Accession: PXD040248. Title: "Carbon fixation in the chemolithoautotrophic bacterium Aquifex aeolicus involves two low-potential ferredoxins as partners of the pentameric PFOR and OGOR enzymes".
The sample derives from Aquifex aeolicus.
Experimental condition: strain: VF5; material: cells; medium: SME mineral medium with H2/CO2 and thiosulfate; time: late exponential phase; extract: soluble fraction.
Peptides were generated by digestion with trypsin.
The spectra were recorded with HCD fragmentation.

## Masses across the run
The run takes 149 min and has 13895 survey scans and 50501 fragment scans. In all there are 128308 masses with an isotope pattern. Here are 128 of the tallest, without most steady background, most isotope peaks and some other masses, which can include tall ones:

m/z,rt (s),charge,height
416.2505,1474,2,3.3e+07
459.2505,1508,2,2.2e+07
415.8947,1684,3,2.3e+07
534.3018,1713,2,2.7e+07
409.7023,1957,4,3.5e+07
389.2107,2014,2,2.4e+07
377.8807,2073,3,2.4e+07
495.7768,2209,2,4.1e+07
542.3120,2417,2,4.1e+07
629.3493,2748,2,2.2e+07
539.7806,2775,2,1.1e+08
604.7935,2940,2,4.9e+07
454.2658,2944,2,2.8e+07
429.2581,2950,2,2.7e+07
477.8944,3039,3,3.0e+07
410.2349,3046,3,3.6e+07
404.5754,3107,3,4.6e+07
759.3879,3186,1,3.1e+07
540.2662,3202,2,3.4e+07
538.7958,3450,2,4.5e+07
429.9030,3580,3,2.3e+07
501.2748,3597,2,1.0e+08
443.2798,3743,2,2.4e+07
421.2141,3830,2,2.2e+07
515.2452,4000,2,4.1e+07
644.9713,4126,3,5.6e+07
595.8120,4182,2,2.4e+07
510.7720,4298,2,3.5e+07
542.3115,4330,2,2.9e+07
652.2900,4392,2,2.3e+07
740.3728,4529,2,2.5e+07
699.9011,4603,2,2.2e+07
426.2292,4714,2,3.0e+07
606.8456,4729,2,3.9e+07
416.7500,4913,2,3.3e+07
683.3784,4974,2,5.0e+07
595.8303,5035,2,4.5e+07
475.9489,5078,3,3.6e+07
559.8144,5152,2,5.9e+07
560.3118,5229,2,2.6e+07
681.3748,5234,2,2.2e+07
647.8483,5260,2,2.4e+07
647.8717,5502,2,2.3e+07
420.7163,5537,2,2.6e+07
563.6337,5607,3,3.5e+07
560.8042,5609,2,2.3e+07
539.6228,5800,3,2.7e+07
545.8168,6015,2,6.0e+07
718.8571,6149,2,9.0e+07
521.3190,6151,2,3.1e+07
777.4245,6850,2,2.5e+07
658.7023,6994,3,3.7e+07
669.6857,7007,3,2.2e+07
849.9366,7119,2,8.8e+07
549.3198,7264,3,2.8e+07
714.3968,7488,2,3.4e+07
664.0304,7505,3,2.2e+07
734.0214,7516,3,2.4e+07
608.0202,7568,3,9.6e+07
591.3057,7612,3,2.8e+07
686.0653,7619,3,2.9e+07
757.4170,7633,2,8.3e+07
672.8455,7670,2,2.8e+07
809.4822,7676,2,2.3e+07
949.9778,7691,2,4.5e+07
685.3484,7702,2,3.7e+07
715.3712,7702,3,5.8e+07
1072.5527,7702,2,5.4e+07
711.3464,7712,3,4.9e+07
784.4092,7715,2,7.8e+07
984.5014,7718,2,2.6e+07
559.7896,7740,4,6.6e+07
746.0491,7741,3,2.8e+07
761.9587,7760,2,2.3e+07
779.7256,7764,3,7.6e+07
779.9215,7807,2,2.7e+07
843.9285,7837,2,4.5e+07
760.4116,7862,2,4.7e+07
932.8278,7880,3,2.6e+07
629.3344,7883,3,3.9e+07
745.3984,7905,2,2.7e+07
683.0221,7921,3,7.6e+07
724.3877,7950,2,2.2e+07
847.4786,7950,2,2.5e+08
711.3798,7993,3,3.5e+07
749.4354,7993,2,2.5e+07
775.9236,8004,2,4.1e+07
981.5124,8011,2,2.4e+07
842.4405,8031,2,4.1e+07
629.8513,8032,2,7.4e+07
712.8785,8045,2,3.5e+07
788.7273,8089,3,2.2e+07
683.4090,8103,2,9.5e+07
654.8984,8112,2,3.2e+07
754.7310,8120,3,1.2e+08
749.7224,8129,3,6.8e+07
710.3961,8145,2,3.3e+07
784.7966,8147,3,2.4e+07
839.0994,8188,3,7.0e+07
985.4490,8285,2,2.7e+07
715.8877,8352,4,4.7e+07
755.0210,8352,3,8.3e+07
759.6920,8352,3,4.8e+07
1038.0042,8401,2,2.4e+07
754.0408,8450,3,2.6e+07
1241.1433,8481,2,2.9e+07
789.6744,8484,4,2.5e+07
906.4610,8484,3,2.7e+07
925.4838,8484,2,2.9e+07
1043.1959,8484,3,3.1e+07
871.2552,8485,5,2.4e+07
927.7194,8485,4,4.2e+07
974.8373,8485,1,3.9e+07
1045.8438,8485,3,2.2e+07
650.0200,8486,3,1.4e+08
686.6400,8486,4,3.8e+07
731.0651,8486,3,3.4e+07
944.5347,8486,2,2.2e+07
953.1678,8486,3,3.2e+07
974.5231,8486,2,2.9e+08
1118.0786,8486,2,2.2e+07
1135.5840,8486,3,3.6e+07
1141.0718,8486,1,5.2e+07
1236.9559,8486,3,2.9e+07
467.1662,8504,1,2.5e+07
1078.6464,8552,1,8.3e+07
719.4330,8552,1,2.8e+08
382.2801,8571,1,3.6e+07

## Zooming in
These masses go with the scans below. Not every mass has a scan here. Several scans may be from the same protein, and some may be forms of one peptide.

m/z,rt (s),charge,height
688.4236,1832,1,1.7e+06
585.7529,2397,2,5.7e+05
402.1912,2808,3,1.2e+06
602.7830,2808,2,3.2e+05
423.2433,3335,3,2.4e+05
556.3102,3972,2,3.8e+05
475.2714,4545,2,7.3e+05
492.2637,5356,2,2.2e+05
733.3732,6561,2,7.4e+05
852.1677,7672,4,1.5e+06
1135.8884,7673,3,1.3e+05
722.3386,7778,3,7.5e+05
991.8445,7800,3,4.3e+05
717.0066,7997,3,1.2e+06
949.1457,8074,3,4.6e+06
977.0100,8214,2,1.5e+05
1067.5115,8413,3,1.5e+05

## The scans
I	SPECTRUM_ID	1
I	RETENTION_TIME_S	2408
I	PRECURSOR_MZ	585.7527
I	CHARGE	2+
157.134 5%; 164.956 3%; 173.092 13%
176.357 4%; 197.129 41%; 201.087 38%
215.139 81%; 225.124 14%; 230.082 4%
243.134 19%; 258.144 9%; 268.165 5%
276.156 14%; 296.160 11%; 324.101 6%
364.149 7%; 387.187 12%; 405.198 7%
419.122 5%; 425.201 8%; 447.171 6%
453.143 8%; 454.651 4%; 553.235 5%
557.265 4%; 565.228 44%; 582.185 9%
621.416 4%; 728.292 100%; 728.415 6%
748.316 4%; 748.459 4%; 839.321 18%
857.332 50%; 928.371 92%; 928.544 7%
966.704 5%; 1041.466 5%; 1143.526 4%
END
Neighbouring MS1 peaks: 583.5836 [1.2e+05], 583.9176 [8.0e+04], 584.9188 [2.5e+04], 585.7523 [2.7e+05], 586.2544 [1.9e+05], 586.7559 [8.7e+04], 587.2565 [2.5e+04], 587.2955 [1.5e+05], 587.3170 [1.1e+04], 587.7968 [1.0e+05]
Top hit: ELAEYC[Carbamidomethyl]EEK
How sure: 0.99
Source protein: Aminotransferase (AspC family) (aspC3, O66737)
Matched peaks:
m/z 173.092: int. AE-28
m/z 201.087: int. AE
m/z 215.139: a2
m/z 225.124: b2-18
m/z 243.134: b2
m/z 258.144: y2-18
m/z 276.156: y2
m/z 296.160: b3-18
m/z 324.101: int. YC[Carbamidomethyl]
m/z 364.149: int. AEY
m/z 387.187: y3-18
m/z 405.198: y3
m/z 419.122: int. C[Carbamidomethyl]EE
m/z 425.201: b4-18
m/z 453.143: int. EYC[Carbamidomethyl]
m/z 565.228: y4
m/z 582.185: int. EYC[Carbamidomethyl]E
m/z 728.292: y5
m/z 839.321: y6-18
m/z 857.332: y6
m/z 928.371: y7

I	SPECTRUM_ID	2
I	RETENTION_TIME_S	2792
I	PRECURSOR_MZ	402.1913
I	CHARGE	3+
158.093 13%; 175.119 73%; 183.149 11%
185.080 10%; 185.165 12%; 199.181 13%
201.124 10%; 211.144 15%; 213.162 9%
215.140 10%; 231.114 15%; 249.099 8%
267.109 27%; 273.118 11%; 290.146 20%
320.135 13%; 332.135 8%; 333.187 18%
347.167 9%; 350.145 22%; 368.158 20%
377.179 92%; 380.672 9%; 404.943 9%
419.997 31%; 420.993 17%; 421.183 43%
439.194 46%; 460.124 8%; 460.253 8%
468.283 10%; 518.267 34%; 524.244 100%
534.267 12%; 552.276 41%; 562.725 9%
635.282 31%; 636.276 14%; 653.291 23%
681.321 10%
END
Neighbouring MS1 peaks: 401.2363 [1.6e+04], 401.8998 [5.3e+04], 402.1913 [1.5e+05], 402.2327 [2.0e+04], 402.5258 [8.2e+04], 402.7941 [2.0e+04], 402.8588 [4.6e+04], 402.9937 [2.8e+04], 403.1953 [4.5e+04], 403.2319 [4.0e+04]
Top hit: EHTALEFSDR
How sure: 0.99
Source protein: Aminotransferase (AspC family) (aspC3, O66737)
Matched peaks:
m/z 158.093: y1-17
m/z 175.119: y1
m/z 249.099: b2-18
m/z 267.109: b2
m/z 273.118: y2-17
m/z 290.146: y2
m/z 350.145: b3-18
m/z 368.158: b3
m/z 377.179: y3
m/z 421.183: b4-18
m/z 439.194: b4
m/z 524.244: y4
m/z 534.267: b5-18
m/z 552.276: b5
m/z 635.282: y5-18
m/z 653.291: y5
m/z 681.321: b6

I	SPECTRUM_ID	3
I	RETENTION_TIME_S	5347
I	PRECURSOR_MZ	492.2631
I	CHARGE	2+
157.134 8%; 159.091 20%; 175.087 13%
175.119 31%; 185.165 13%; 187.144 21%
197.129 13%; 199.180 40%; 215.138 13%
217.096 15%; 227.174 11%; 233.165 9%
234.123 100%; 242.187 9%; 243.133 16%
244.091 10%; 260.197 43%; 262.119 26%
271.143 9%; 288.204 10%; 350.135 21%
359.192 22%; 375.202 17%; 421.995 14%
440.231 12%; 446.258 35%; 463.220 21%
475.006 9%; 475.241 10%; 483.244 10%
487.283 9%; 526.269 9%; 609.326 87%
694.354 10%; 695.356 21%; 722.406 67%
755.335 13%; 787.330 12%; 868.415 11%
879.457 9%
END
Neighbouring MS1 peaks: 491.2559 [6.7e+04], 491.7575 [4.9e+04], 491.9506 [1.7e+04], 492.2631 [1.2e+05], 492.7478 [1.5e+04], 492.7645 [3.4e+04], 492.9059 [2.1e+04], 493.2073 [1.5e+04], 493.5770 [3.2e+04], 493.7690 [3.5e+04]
Top hit: NFLYGELK
How sure: 0.98
Source protein: Aminotransferase (AspC family) (aspC3, O66737)
Matched peaks:
m/z 215.138: int. EL-28
m/z 234.123: a2
m/z 242.187: y2-18
m/z 243.133: int. EL
m/z 260.197: y2
m/z 262.119: b2
m/z 350.135: int. YGE
m/z 375.202: b3
m/z 446.258: y4
m/z 463.220: int. LYGE
m/z 609.326: y5
m/z 722.406: y6

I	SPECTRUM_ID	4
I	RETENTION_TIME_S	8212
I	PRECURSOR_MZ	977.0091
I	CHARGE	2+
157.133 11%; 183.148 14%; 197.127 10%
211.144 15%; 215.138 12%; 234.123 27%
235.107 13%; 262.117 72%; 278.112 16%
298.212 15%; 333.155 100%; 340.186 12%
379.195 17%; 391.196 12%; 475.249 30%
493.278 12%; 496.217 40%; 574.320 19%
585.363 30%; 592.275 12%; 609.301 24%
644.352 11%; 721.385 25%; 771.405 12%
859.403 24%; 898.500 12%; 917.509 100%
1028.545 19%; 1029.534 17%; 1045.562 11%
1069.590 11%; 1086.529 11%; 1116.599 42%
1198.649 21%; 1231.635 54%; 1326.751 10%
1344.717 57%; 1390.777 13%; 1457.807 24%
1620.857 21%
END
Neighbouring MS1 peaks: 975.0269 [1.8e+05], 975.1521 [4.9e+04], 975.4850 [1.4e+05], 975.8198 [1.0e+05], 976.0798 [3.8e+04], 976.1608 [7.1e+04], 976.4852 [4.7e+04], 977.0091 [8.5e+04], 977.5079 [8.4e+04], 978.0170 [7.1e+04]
Top hit: NFAYLLDAQPVFVNVDK
How sure: 0.99
Source protein: Aminotransferase (AspC family) (aspC3, O66737)
Matched peaks:
m/z 197.127: int. PV
m/z 234.123: a2
m/z 235.107: int. AY
m/z 262.117: b2
m/z 333.155: b3
m/z 475.249: y4
m/z 496.217: b4
m/z 574.320: y5
m/z 592.275: b5-17
m/z 609.301: b5
m/z 721.385: y6
m/z 917.509: y8
m/z 1028.545: y9-17
m/z 1045.562: y9
m/z 1116.599: y10
m/z 1231.635: y11
m/z 1344.717: y12
m/z 1457.807: y13
m/z 1620.857: y14

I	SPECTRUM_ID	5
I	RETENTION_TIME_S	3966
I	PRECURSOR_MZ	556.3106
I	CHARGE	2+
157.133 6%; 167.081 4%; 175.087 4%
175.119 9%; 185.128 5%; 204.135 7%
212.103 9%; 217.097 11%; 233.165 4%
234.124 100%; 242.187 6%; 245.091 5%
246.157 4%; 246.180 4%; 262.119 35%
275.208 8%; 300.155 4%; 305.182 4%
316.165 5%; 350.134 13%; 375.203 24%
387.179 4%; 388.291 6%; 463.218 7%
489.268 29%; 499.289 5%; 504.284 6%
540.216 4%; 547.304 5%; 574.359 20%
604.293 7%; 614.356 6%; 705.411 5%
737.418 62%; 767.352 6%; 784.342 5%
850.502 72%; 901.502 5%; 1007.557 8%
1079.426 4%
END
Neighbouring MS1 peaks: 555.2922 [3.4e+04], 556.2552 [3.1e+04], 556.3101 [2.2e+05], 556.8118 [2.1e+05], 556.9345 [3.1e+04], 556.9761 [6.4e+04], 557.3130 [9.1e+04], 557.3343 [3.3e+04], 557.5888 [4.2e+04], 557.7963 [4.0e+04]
Against scan 3, this peptide measures about 128.10 Da heavier. Shared peaks include scan 3's b2 and b3. Moved by the same mass: that scan's y2 to 388.291 (y3 here), y4 to 574.359 (y5 here), y5 to 737.418 (y6 here), y6 to 850.502 (y7 here).
Top hit: NFLYGELKK
How sure: 0.99
Source protein: Aminotransferase (AspC family) (aspC3, O66737)
Matched peaks:
m/z 234.124: a2
m/z 242.187: int. LK
m/z 245.091: b2-17
m/z 262.119: b2
m/z 275.208: y2
m/z 300.155: int. GEL
m/z 350.134: int. YGE
m/z 375.203: b3
m/z 388.291: y3
m/z 463.218: int. LYGE
m/z 499.289: y8^2+
m/z 547.304: precursor-18^2+
m/z 574.359: y5
m/z 737.418: y6
m/z 850.502: y7

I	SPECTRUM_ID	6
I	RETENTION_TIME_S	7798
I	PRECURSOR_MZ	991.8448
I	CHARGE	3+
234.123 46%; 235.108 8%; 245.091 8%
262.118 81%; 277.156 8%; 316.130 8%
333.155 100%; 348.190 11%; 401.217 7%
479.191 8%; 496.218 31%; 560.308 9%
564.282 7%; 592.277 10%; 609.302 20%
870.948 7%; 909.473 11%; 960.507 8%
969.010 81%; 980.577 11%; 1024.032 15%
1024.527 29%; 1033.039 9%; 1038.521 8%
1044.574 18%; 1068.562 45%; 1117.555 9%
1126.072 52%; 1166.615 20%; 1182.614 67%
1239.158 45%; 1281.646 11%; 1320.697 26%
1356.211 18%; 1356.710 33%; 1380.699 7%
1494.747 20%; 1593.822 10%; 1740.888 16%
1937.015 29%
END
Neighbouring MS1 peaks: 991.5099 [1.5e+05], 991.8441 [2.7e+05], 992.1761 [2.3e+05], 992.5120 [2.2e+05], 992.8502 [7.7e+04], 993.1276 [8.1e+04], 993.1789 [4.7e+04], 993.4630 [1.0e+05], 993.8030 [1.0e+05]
Top hit: NFAYLLDAQPVFVNVDKETNYEVRK as its M+1 isotope
How sure: 0.99
Source protein: Aminotransferase (AspC family) (aspC3, O66737)
Matched peaks:
m/z 234.123: a2
m/z 235.108: int. AY
m/z 245.091: b2-17
m/z 262.118: b2
m/z 277.156: int. YL
m/z 316.130: b3-17
m/z 333.155: b3
m/z 348.190: int. AYL
m/z 479.191: b4-17
m/z 496.218: b4
m/z 592.277: b5-17
m/z 609.302: b5
m/z 870.948: y14^2+
m/z 909.473: y7
m/z 969.010: y16^2+
m/z 1024.527: y17-17^2+
m/z 1033.039: y17^2+
m/z 1038.521: y8
m/z 1068.562: y18^2+
m/z 1117.555: y19-17^2+
m/z 1126.072: y19^2+
m/z 1166.615: y9
m/z 1182.614: y20^2+
m/z 1239.158: y21^2+
m/z 1281.646: y10
m/z 1320.697: y22^2+
m/z 1356.211: y23^2+
m/z 1356.710: y23^2+ iso1
m/z 1380.699: y11
m/z 1494.747: y12
m/z 1593.822: y13
m/z 1740.888: y14
m/z 1937.015: y16

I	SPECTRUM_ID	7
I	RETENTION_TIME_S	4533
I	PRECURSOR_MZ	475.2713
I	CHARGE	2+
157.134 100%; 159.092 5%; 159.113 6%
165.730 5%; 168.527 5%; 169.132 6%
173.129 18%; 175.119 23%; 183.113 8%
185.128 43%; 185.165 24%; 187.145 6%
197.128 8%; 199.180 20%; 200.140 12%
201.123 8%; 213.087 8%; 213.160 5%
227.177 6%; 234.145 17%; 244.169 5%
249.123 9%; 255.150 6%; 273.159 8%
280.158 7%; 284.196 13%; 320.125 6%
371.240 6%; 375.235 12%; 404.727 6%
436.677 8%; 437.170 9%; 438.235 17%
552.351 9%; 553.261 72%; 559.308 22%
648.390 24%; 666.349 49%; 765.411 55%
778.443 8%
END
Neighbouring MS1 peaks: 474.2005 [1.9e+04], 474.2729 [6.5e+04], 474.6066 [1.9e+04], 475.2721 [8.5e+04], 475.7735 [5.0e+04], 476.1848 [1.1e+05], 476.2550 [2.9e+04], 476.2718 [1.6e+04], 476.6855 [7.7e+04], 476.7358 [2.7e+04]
Top hit: AIVIN[Deamidated]GFSK
How sure: 0.99
Source protein: Aminotransferase (AspC family) (aspC3, O66737)
Matched peaks:
m/z 157.134: a2
m/z 185.128: b2
m/z 185.165: int. IV-28
m/z 213.160: int. IV
m/z 234.145: y2
m/z 284.196: b3
m/z 320.125: int. N[Deamidated]GF
m/z 438.235: y4
m/z 553.261: y5
m/z 666.349: y6
m/z 765.411: y7

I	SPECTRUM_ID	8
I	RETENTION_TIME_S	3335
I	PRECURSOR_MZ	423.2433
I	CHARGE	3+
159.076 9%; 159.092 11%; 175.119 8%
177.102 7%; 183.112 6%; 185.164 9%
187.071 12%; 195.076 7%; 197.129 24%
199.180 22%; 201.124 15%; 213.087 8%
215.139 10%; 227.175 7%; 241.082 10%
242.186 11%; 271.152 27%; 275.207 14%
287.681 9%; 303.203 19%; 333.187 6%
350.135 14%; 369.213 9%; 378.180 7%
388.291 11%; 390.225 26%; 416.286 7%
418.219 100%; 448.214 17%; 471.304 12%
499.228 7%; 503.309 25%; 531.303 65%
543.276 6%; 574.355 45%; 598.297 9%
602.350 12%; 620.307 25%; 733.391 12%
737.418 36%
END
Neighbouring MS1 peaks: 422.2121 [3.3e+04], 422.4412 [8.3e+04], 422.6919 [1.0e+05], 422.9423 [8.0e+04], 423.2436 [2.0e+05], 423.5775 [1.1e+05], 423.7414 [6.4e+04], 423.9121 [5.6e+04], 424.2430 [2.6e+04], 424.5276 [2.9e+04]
Relative to scan 5, this peptide measures about 156.10 Da heavier. Shared peaks include scan 5's y2, y3, y5 and y6. Moved by the same mass: that scan's b2 to 418.219 (b3 here), b3 to 531.303 (b4 here).
Top hit: RNFLYGELKK
How sure: 0.99
Source protein: Aminotransferase (AspC family) (aspC3, O66737)
Matched peaks:
m/z 159.076: int. GE-28
m/z 187.071: int. GE
m/z 242.186: int. LK
m/z 271.152: b2
m/z 275.207: y2
m/z 287.681: y5^2+
m/z 350.135: int. YGE
m/z 369.213: y6^2+
m/z 388.291: y3
m/z 390.225: a3
m/z 418.219: b3
m/z 503.309: a4
m/z 531.303: b4
m/z 574.355: y5
m/z 737.418: y6

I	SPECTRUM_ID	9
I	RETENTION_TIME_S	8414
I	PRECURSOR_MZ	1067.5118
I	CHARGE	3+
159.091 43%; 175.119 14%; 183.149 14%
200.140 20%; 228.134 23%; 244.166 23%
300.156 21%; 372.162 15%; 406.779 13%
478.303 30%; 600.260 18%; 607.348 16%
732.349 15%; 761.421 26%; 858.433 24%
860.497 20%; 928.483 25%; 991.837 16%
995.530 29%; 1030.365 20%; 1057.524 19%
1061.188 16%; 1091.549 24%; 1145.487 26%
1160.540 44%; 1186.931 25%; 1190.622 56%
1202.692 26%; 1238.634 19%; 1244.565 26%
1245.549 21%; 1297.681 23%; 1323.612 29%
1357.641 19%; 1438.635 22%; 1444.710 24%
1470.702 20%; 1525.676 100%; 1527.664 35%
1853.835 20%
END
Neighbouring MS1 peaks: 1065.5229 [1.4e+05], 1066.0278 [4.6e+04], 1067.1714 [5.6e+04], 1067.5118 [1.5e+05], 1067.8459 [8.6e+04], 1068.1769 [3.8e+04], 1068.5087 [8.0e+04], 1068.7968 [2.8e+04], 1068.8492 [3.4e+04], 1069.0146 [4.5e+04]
Top hit: IDAKPQGAFYVWANISDYSTDSYEFALK as its M+1 isotope
How sure: 0.80
Other candidates: IDAKPQGAFYVWAN[Deamidated]ISDYSTDSYEFALK (0.10)
A deamidated peptide is hard to tell from a heavier isotope of the unmodified one.
Source protein: Aminotransferase (AspC family) (aspC3, O66737)
Matched peaks (first sequence):
m/z 159.091: W immonium
m/z 200.140: int. AK
m/z 228.134: int. NI
m/z 300.156: b3
m/z 478.303: y4
m/z 607.348: y5
m/z 928.483: b9
m/z 1061.188: precursor-18^3+
m/z 1091.549: b10
m/z 1160.540: y10
m/z 1190.622: b11
m/z 1323.612: y11
m/z 1438.635: y12
m/z 1525.676: y13

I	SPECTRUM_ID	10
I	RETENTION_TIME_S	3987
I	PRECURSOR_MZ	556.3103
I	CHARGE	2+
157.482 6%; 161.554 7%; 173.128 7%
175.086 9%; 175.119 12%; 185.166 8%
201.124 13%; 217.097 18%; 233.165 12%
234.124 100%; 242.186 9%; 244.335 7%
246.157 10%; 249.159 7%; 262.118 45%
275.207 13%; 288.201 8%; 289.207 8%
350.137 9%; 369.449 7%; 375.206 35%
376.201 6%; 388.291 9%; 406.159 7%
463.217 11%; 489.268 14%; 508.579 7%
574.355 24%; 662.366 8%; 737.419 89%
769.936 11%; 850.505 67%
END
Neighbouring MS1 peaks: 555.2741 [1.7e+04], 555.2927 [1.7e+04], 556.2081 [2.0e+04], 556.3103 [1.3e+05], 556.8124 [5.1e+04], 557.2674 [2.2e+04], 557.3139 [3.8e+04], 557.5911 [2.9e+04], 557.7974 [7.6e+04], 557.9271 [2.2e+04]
The same precursor as scan 5 and at about the same time. Recurring here: that scan's b2, b3, y2, y3, y5, y6 and y7.
Top hit: NFLYGELKK
How sure: 0.99
Source protein: Aminotransferase (AspC family) (aspC3, O66737)
Matched peaks:
m/z 234.124: a2
m/z 242.186: int. LK
m/z 262.118: b2
m/z 275.207: y2
m/z 350.137: int. YGE
m/z 375.206: b3
m/z 388.291: y3
m/z 463.217: int. LYGE
m/z 574.355: y5
m/z 737.419: y6
m/z 850.505: y7

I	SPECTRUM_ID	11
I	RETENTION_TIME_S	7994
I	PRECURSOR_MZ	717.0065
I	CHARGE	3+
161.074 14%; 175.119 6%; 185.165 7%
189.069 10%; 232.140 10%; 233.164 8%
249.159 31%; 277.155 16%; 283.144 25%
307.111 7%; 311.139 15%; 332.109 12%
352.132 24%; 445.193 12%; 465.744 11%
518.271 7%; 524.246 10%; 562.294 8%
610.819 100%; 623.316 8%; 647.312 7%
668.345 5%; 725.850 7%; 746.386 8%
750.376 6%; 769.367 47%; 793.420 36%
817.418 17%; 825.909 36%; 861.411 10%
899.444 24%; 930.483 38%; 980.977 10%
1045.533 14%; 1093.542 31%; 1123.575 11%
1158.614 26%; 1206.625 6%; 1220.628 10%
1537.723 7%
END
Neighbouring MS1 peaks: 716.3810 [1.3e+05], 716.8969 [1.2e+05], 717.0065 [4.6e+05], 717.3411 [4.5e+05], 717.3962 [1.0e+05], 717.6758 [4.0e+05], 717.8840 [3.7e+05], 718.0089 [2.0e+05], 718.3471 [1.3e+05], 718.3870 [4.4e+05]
Top hit: GMYFISDEIYHGLVYEGR
How sure: 0.99
Source protein: Aminotransferase (AspC family) (aspC3, O66737)
Matched peaks:
m/z 161.074: a2
m/z 175.119: y1
m/z 189.069: b2
m/z 232.140: y2
m/z 249.159: int. IY-28
m/z 277.155: int. IY
m/z 283.144: int. YF-28
m/z 311.139: int. YF
m/z 332.109: int. SDE
m/z 352.132: b3
m/z 445.193: int. ISDE
m/z 465.744: y8^2+
m/z 524.246: y4
m/z 623.316: y5
m/z 725.850: y12^2+
m/z 769.367: y13^2+
m/z 793.420: y7
m/z 825.909: y14^2+
m/z 899.444: y15^2+
m/z 930.483: y8
m/z 980.977: y16^2+
m/z 1093.542: y9
m/z 1206.625: y10
m/z 1537.723: y13

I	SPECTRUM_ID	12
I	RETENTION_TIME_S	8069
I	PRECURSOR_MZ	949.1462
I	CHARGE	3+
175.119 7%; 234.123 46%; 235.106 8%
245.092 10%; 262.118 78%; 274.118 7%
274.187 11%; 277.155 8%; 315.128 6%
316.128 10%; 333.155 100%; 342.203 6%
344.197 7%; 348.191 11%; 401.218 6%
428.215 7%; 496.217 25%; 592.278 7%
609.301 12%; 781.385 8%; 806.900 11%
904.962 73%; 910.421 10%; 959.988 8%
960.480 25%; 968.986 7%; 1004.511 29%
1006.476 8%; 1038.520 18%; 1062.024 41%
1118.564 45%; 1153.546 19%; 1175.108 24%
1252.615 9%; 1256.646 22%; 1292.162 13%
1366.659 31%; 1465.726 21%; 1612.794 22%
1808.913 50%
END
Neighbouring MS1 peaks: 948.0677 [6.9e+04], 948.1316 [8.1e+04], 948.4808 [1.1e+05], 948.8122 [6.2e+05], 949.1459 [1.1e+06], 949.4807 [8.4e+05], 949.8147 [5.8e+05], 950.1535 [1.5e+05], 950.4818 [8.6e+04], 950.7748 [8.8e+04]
Top hit: NFAYLLDAQPVFVNVDKETNYEVR as its M+1 isotope
How sure: 0.99
Source protein: Aminotransferase (AspC family) (aspC3, O66737)
Matched peaks:
m/z 175.119: y1
m/z 234.123: a2
m/z 235.106: int. AY
m/z 245.092: b2-17
m/z 262.118: b2
m/z 274.187: y2
m/z 277.155: int. YL
m/z 315.128: int. DAQ
m/z 316.128: b3-17
m/z 333.155: b3
m/z 342.203: int. LLD
m/z 344.197: int. PVF
m/z 348.191: int. AYL
m/z 428.215: int. LDAQ
m/z 496.217: b4
m/z 592.278: b5-17
m/z 609.301: b5
m/z 781.385: y6
m/z 806.900: y13^2+
m/z 904.962: y15^2+
m/z 910.421: y7
m/z 959.988: y16-18^2+
m/z 960.480: y16-17^2+
m/z 968.986: y16^2+
m/z 1004.511: y17^2+
m/z 1038.520: y8
m/z 1062.024: y18^2+
m/z 1118.564: y19^2+
m/z 1153.546: y9
m/z 1175.108: y20^2+
m/z 1252.615: y10
m/z 1256.646: y21^2+
m/z 1292.162: y22^2+
m/z 1366.659: y11
m/z 1465.726: y12
m/z 1612.794: y13
m/z 1808.913: y15

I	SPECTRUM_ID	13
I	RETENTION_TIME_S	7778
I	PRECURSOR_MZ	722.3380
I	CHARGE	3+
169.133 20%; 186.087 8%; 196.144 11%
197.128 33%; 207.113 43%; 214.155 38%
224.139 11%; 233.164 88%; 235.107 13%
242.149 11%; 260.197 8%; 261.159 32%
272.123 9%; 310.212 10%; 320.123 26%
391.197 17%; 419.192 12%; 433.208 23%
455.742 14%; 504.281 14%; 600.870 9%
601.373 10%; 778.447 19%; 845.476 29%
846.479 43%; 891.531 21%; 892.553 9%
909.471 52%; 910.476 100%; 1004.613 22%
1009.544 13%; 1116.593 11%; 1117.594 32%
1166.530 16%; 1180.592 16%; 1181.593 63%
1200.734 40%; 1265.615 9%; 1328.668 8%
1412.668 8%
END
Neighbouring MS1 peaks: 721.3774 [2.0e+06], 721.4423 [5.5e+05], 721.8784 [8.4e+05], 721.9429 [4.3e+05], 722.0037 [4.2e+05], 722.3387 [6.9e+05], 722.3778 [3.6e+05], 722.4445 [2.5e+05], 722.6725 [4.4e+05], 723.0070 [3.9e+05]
Top hit: GM[Oxidation]YFISDEIYHGLVYEGR
How sure: 0.55
Other candidates: SFFNAGQFVEQFDDEGAKK as its M+1 isotope (0.15)
The fragments do not clearly separate these candidates.
Source protein: Aminotransferase (AspC family) (aspC3, O66737), if the peptide is right
Matched peaks (first sequence): no assignments
Looks chimeric with: QLPVILYQIQVK/2 at m/z 721.44, with b2 242.149, y6 778.447, y7 891.531, y8 1004.613, y10 1200.734

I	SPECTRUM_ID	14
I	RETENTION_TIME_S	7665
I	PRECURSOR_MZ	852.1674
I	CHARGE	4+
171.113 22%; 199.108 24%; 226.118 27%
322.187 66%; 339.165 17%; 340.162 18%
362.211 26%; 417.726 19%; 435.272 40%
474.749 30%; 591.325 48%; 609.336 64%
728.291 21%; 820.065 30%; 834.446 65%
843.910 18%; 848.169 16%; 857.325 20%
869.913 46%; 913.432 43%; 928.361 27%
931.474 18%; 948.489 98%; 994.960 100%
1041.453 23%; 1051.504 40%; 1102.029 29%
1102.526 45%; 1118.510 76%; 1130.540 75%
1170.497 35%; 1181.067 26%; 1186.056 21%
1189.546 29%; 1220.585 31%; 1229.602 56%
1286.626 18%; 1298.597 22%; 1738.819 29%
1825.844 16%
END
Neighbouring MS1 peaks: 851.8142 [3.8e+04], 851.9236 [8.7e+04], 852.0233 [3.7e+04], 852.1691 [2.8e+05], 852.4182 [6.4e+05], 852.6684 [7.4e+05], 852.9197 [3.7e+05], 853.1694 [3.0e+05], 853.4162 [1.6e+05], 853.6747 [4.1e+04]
Against scan 1, this peptide measures about 2235.15 Da heavier. Shared peaks include that scan's y5, y6 and y7.
Top hit: ALHISSPQNPTGTLYSPETLKELAEYC[Carbamidomethyl]EEK
How sure: 0.99
Source protein: Aminotransferase (AspC family) (aspC3, O66737)
Matched peaks:
m/z 171.113: int. PT-28
m/z 199.108: int. PT
m/z 226.118: int. PQ
m/z 322.187: b3
m/z 340.162: int. PQN
m/z 417.726: b8^2+
m/z 435.272: b4
m/z 474.749: b9^2+
m/z 591.325: b6-18
m/z 609.336: b6
m/z 728.291: y5
m/z 820.065: y21^3+
m/z 834.446: b8
m/z 857.325: y6
m/z 869.913: y14^2+
m/z 913.432: y15^2+
m/z 928.361: y7
m/z 931.474: b9-17
m/z 948.489: b9
m/z 994.960: y16^2+
m/z 1041.453: y8
m/z 1051.504: y17^2+
m/z 1102.029: y18^2+
m/z 1102.526: y18^2+ iso1
m/z 1130.540: y19^2+
m/z 1170.497: y9
m/z 1181.067: y20^2+
m/z 1220.585: y21-18^2+
m/z 1229.602: y21^2+
m/z 1298.597: y10
m/z 1738.819: y14
m/z 1825.844: y15

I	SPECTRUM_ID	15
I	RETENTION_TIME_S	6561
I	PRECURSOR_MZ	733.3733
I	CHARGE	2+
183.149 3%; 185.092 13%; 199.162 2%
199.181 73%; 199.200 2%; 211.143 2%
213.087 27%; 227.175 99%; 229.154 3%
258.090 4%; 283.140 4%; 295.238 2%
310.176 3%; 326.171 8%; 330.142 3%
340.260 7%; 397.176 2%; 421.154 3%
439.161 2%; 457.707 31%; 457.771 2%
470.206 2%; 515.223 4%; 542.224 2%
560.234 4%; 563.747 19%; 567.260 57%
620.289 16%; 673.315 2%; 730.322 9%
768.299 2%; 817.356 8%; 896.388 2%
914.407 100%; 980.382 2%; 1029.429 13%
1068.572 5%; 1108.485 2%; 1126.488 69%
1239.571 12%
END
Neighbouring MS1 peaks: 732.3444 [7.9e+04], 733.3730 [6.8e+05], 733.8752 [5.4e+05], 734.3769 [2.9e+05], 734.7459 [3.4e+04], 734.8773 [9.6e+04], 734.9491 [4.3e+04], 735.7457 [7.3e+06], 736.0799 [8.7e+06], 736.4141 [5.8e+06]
Top hit: IILPDPSYPC[Carbamidomethyl]YK
How sure: 0.99
Source protein: Aminotransferase (AspC family) (aspC3, O66737)
Matched peaks:
m/z 183.149: int. LP-28
m/z 185.092: int. PS
m/z 199.181: a2
m/z 211.143: int. LP
m/z 213.087: int. PD
m/z 227.175: b2
m/z 258.090: int. PC[Carbamidomethyl]
m/z 310.176: y2
m/z 326.171: int. LPD
m/z 340.260: b3
m/z 421.154: int. YPC[Carbamidomethyl]
m/z 457.707: y7^2+
m/z 470.206: y3
m/z 515.223: y8^2+
m/z 560.234: int. PDPSY
m/z 563.747: y9^2+
m/z 567.260: y4
m/z 620.289: y10^2+
m/z 730.322: y5
m/z 768.299: int. PSYPC[Carbamidomethyl]Y
m/z 817.356: y6
m/z 914.407: y7
m/z 1029.429: y8
m/z 1108.485: y9-18
m/z 1126.488: y9
m/z 1239.571: y10

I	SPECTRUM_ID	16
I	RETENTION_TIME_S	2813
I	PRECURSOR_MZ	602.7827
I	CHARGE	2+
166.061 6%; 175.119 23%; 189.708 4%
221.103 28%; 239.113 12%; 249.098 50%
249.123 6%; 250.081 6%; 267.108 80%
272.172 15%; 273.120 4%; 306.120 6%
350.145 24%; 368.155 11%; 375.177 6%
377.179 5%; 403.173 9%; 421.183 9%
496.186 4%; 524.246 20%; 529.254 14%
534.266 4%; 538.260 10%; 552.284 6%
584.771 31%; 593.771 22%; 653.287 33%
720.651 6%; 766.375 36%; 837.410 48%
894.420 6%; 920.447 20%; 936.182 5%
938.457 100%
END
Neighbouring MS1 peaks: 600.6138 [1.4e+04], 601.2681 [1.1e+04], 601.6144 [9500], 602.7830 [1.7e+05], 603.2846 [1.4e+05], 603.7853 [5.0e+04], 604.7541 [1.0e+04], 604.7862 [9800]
Same neutral mass as scan 2, at another charge and at about the same time. Recurring here: scan 2's b2, b3, b5, y1, y3, y4 and y5.
Top hit: EHTALEFSDR
How sure: 0.99
Source protein: Aminotransferase (AspC family) (aspC3, O66737)
Matched peaks:
m/z 175.119: y1
m/z 239.113: a2
m/z 249.098: b2-18
m/z 267.108: b2
m/z 273.120: y2-17
m/z 350.145: b3-18
m/z 368.155: b3
m/z 375.177: y6-17^2+
m/z 377.179: y3
m/z 421.183: b4-18
m/z 524.246: y4
m/z 529.254: y9-18^2+
m/z 534.266: b5-18
m/z 538.260: y9^2+
m/z 552.284: b5
m/z 593.771: precursor-18^2+
m/z 653.287: y5
m/z 766.375: y6
m/z 837.410: y7
m/z 920.447: y8-18
m/z 938.457: y8

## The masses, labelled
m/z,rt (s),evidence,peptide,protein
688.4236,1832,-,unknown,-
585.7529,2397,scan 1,ELAEYC[Carbamidomethyl]EEK,aspC3
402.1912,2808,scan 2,EHTALEFSDR,aspC3
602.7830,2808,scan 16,EHTALEFSDR,aspC3
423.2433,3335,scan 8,RNFLYGELKK,aspC3
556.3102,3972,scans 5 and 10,NFLYGELKK,aspC3
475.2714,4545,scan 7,AIVIN[Deamidated]GFSK,aspC3
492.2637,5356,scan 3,NFLYGELK,aspC3
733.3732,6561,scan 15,IILPDPSYPC[Carbamidomethyl]YK,aspC3
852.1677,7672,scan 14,ALHISSPQNPTGTLYSPETLKELAEYC[Carbamidomethyl]EEK,aspC3
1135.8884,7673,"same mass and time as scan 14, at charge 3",ALHISSPQNPTGTLYSPETLKELAEYC[Carbamidomethyl]EEK,aspC3
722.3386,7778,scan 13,GM[Oxidation]YFISDEIYHGLVYEGR (uncertain),"aspC3, if the peptide is right"
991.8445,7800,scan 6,NFAYLLDAQPVFVNVDKETNYEVRK as its M+1 isotope,aspC3
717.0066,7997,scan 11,GMYFISDEIYHGLVYEGR,aspC3
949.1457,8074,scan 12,NFAYLLDAQPVFVNVDKETNYEVR as its M+1 isotope,aspC3
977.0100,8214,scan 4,NFAYLLDAQPVFVNVDK,aspC3
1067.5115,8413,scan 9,IDAKPQGAFYVWANISDYSTDSYEFALK as its M+1 isotope (uncertain),aspC3

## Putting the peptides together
- Scans 1, 2, 3, 4, 5, 6, 7, 8, 9, 10, 11, 12, 14, 15 and 16: 13 peptides of Aminotransferase (AspC family) (aspC3, O66737). These scans cover residues 110-146, 156-222, 283-292 and 296-323 of its 373 residues. Scan 13 may belong here too.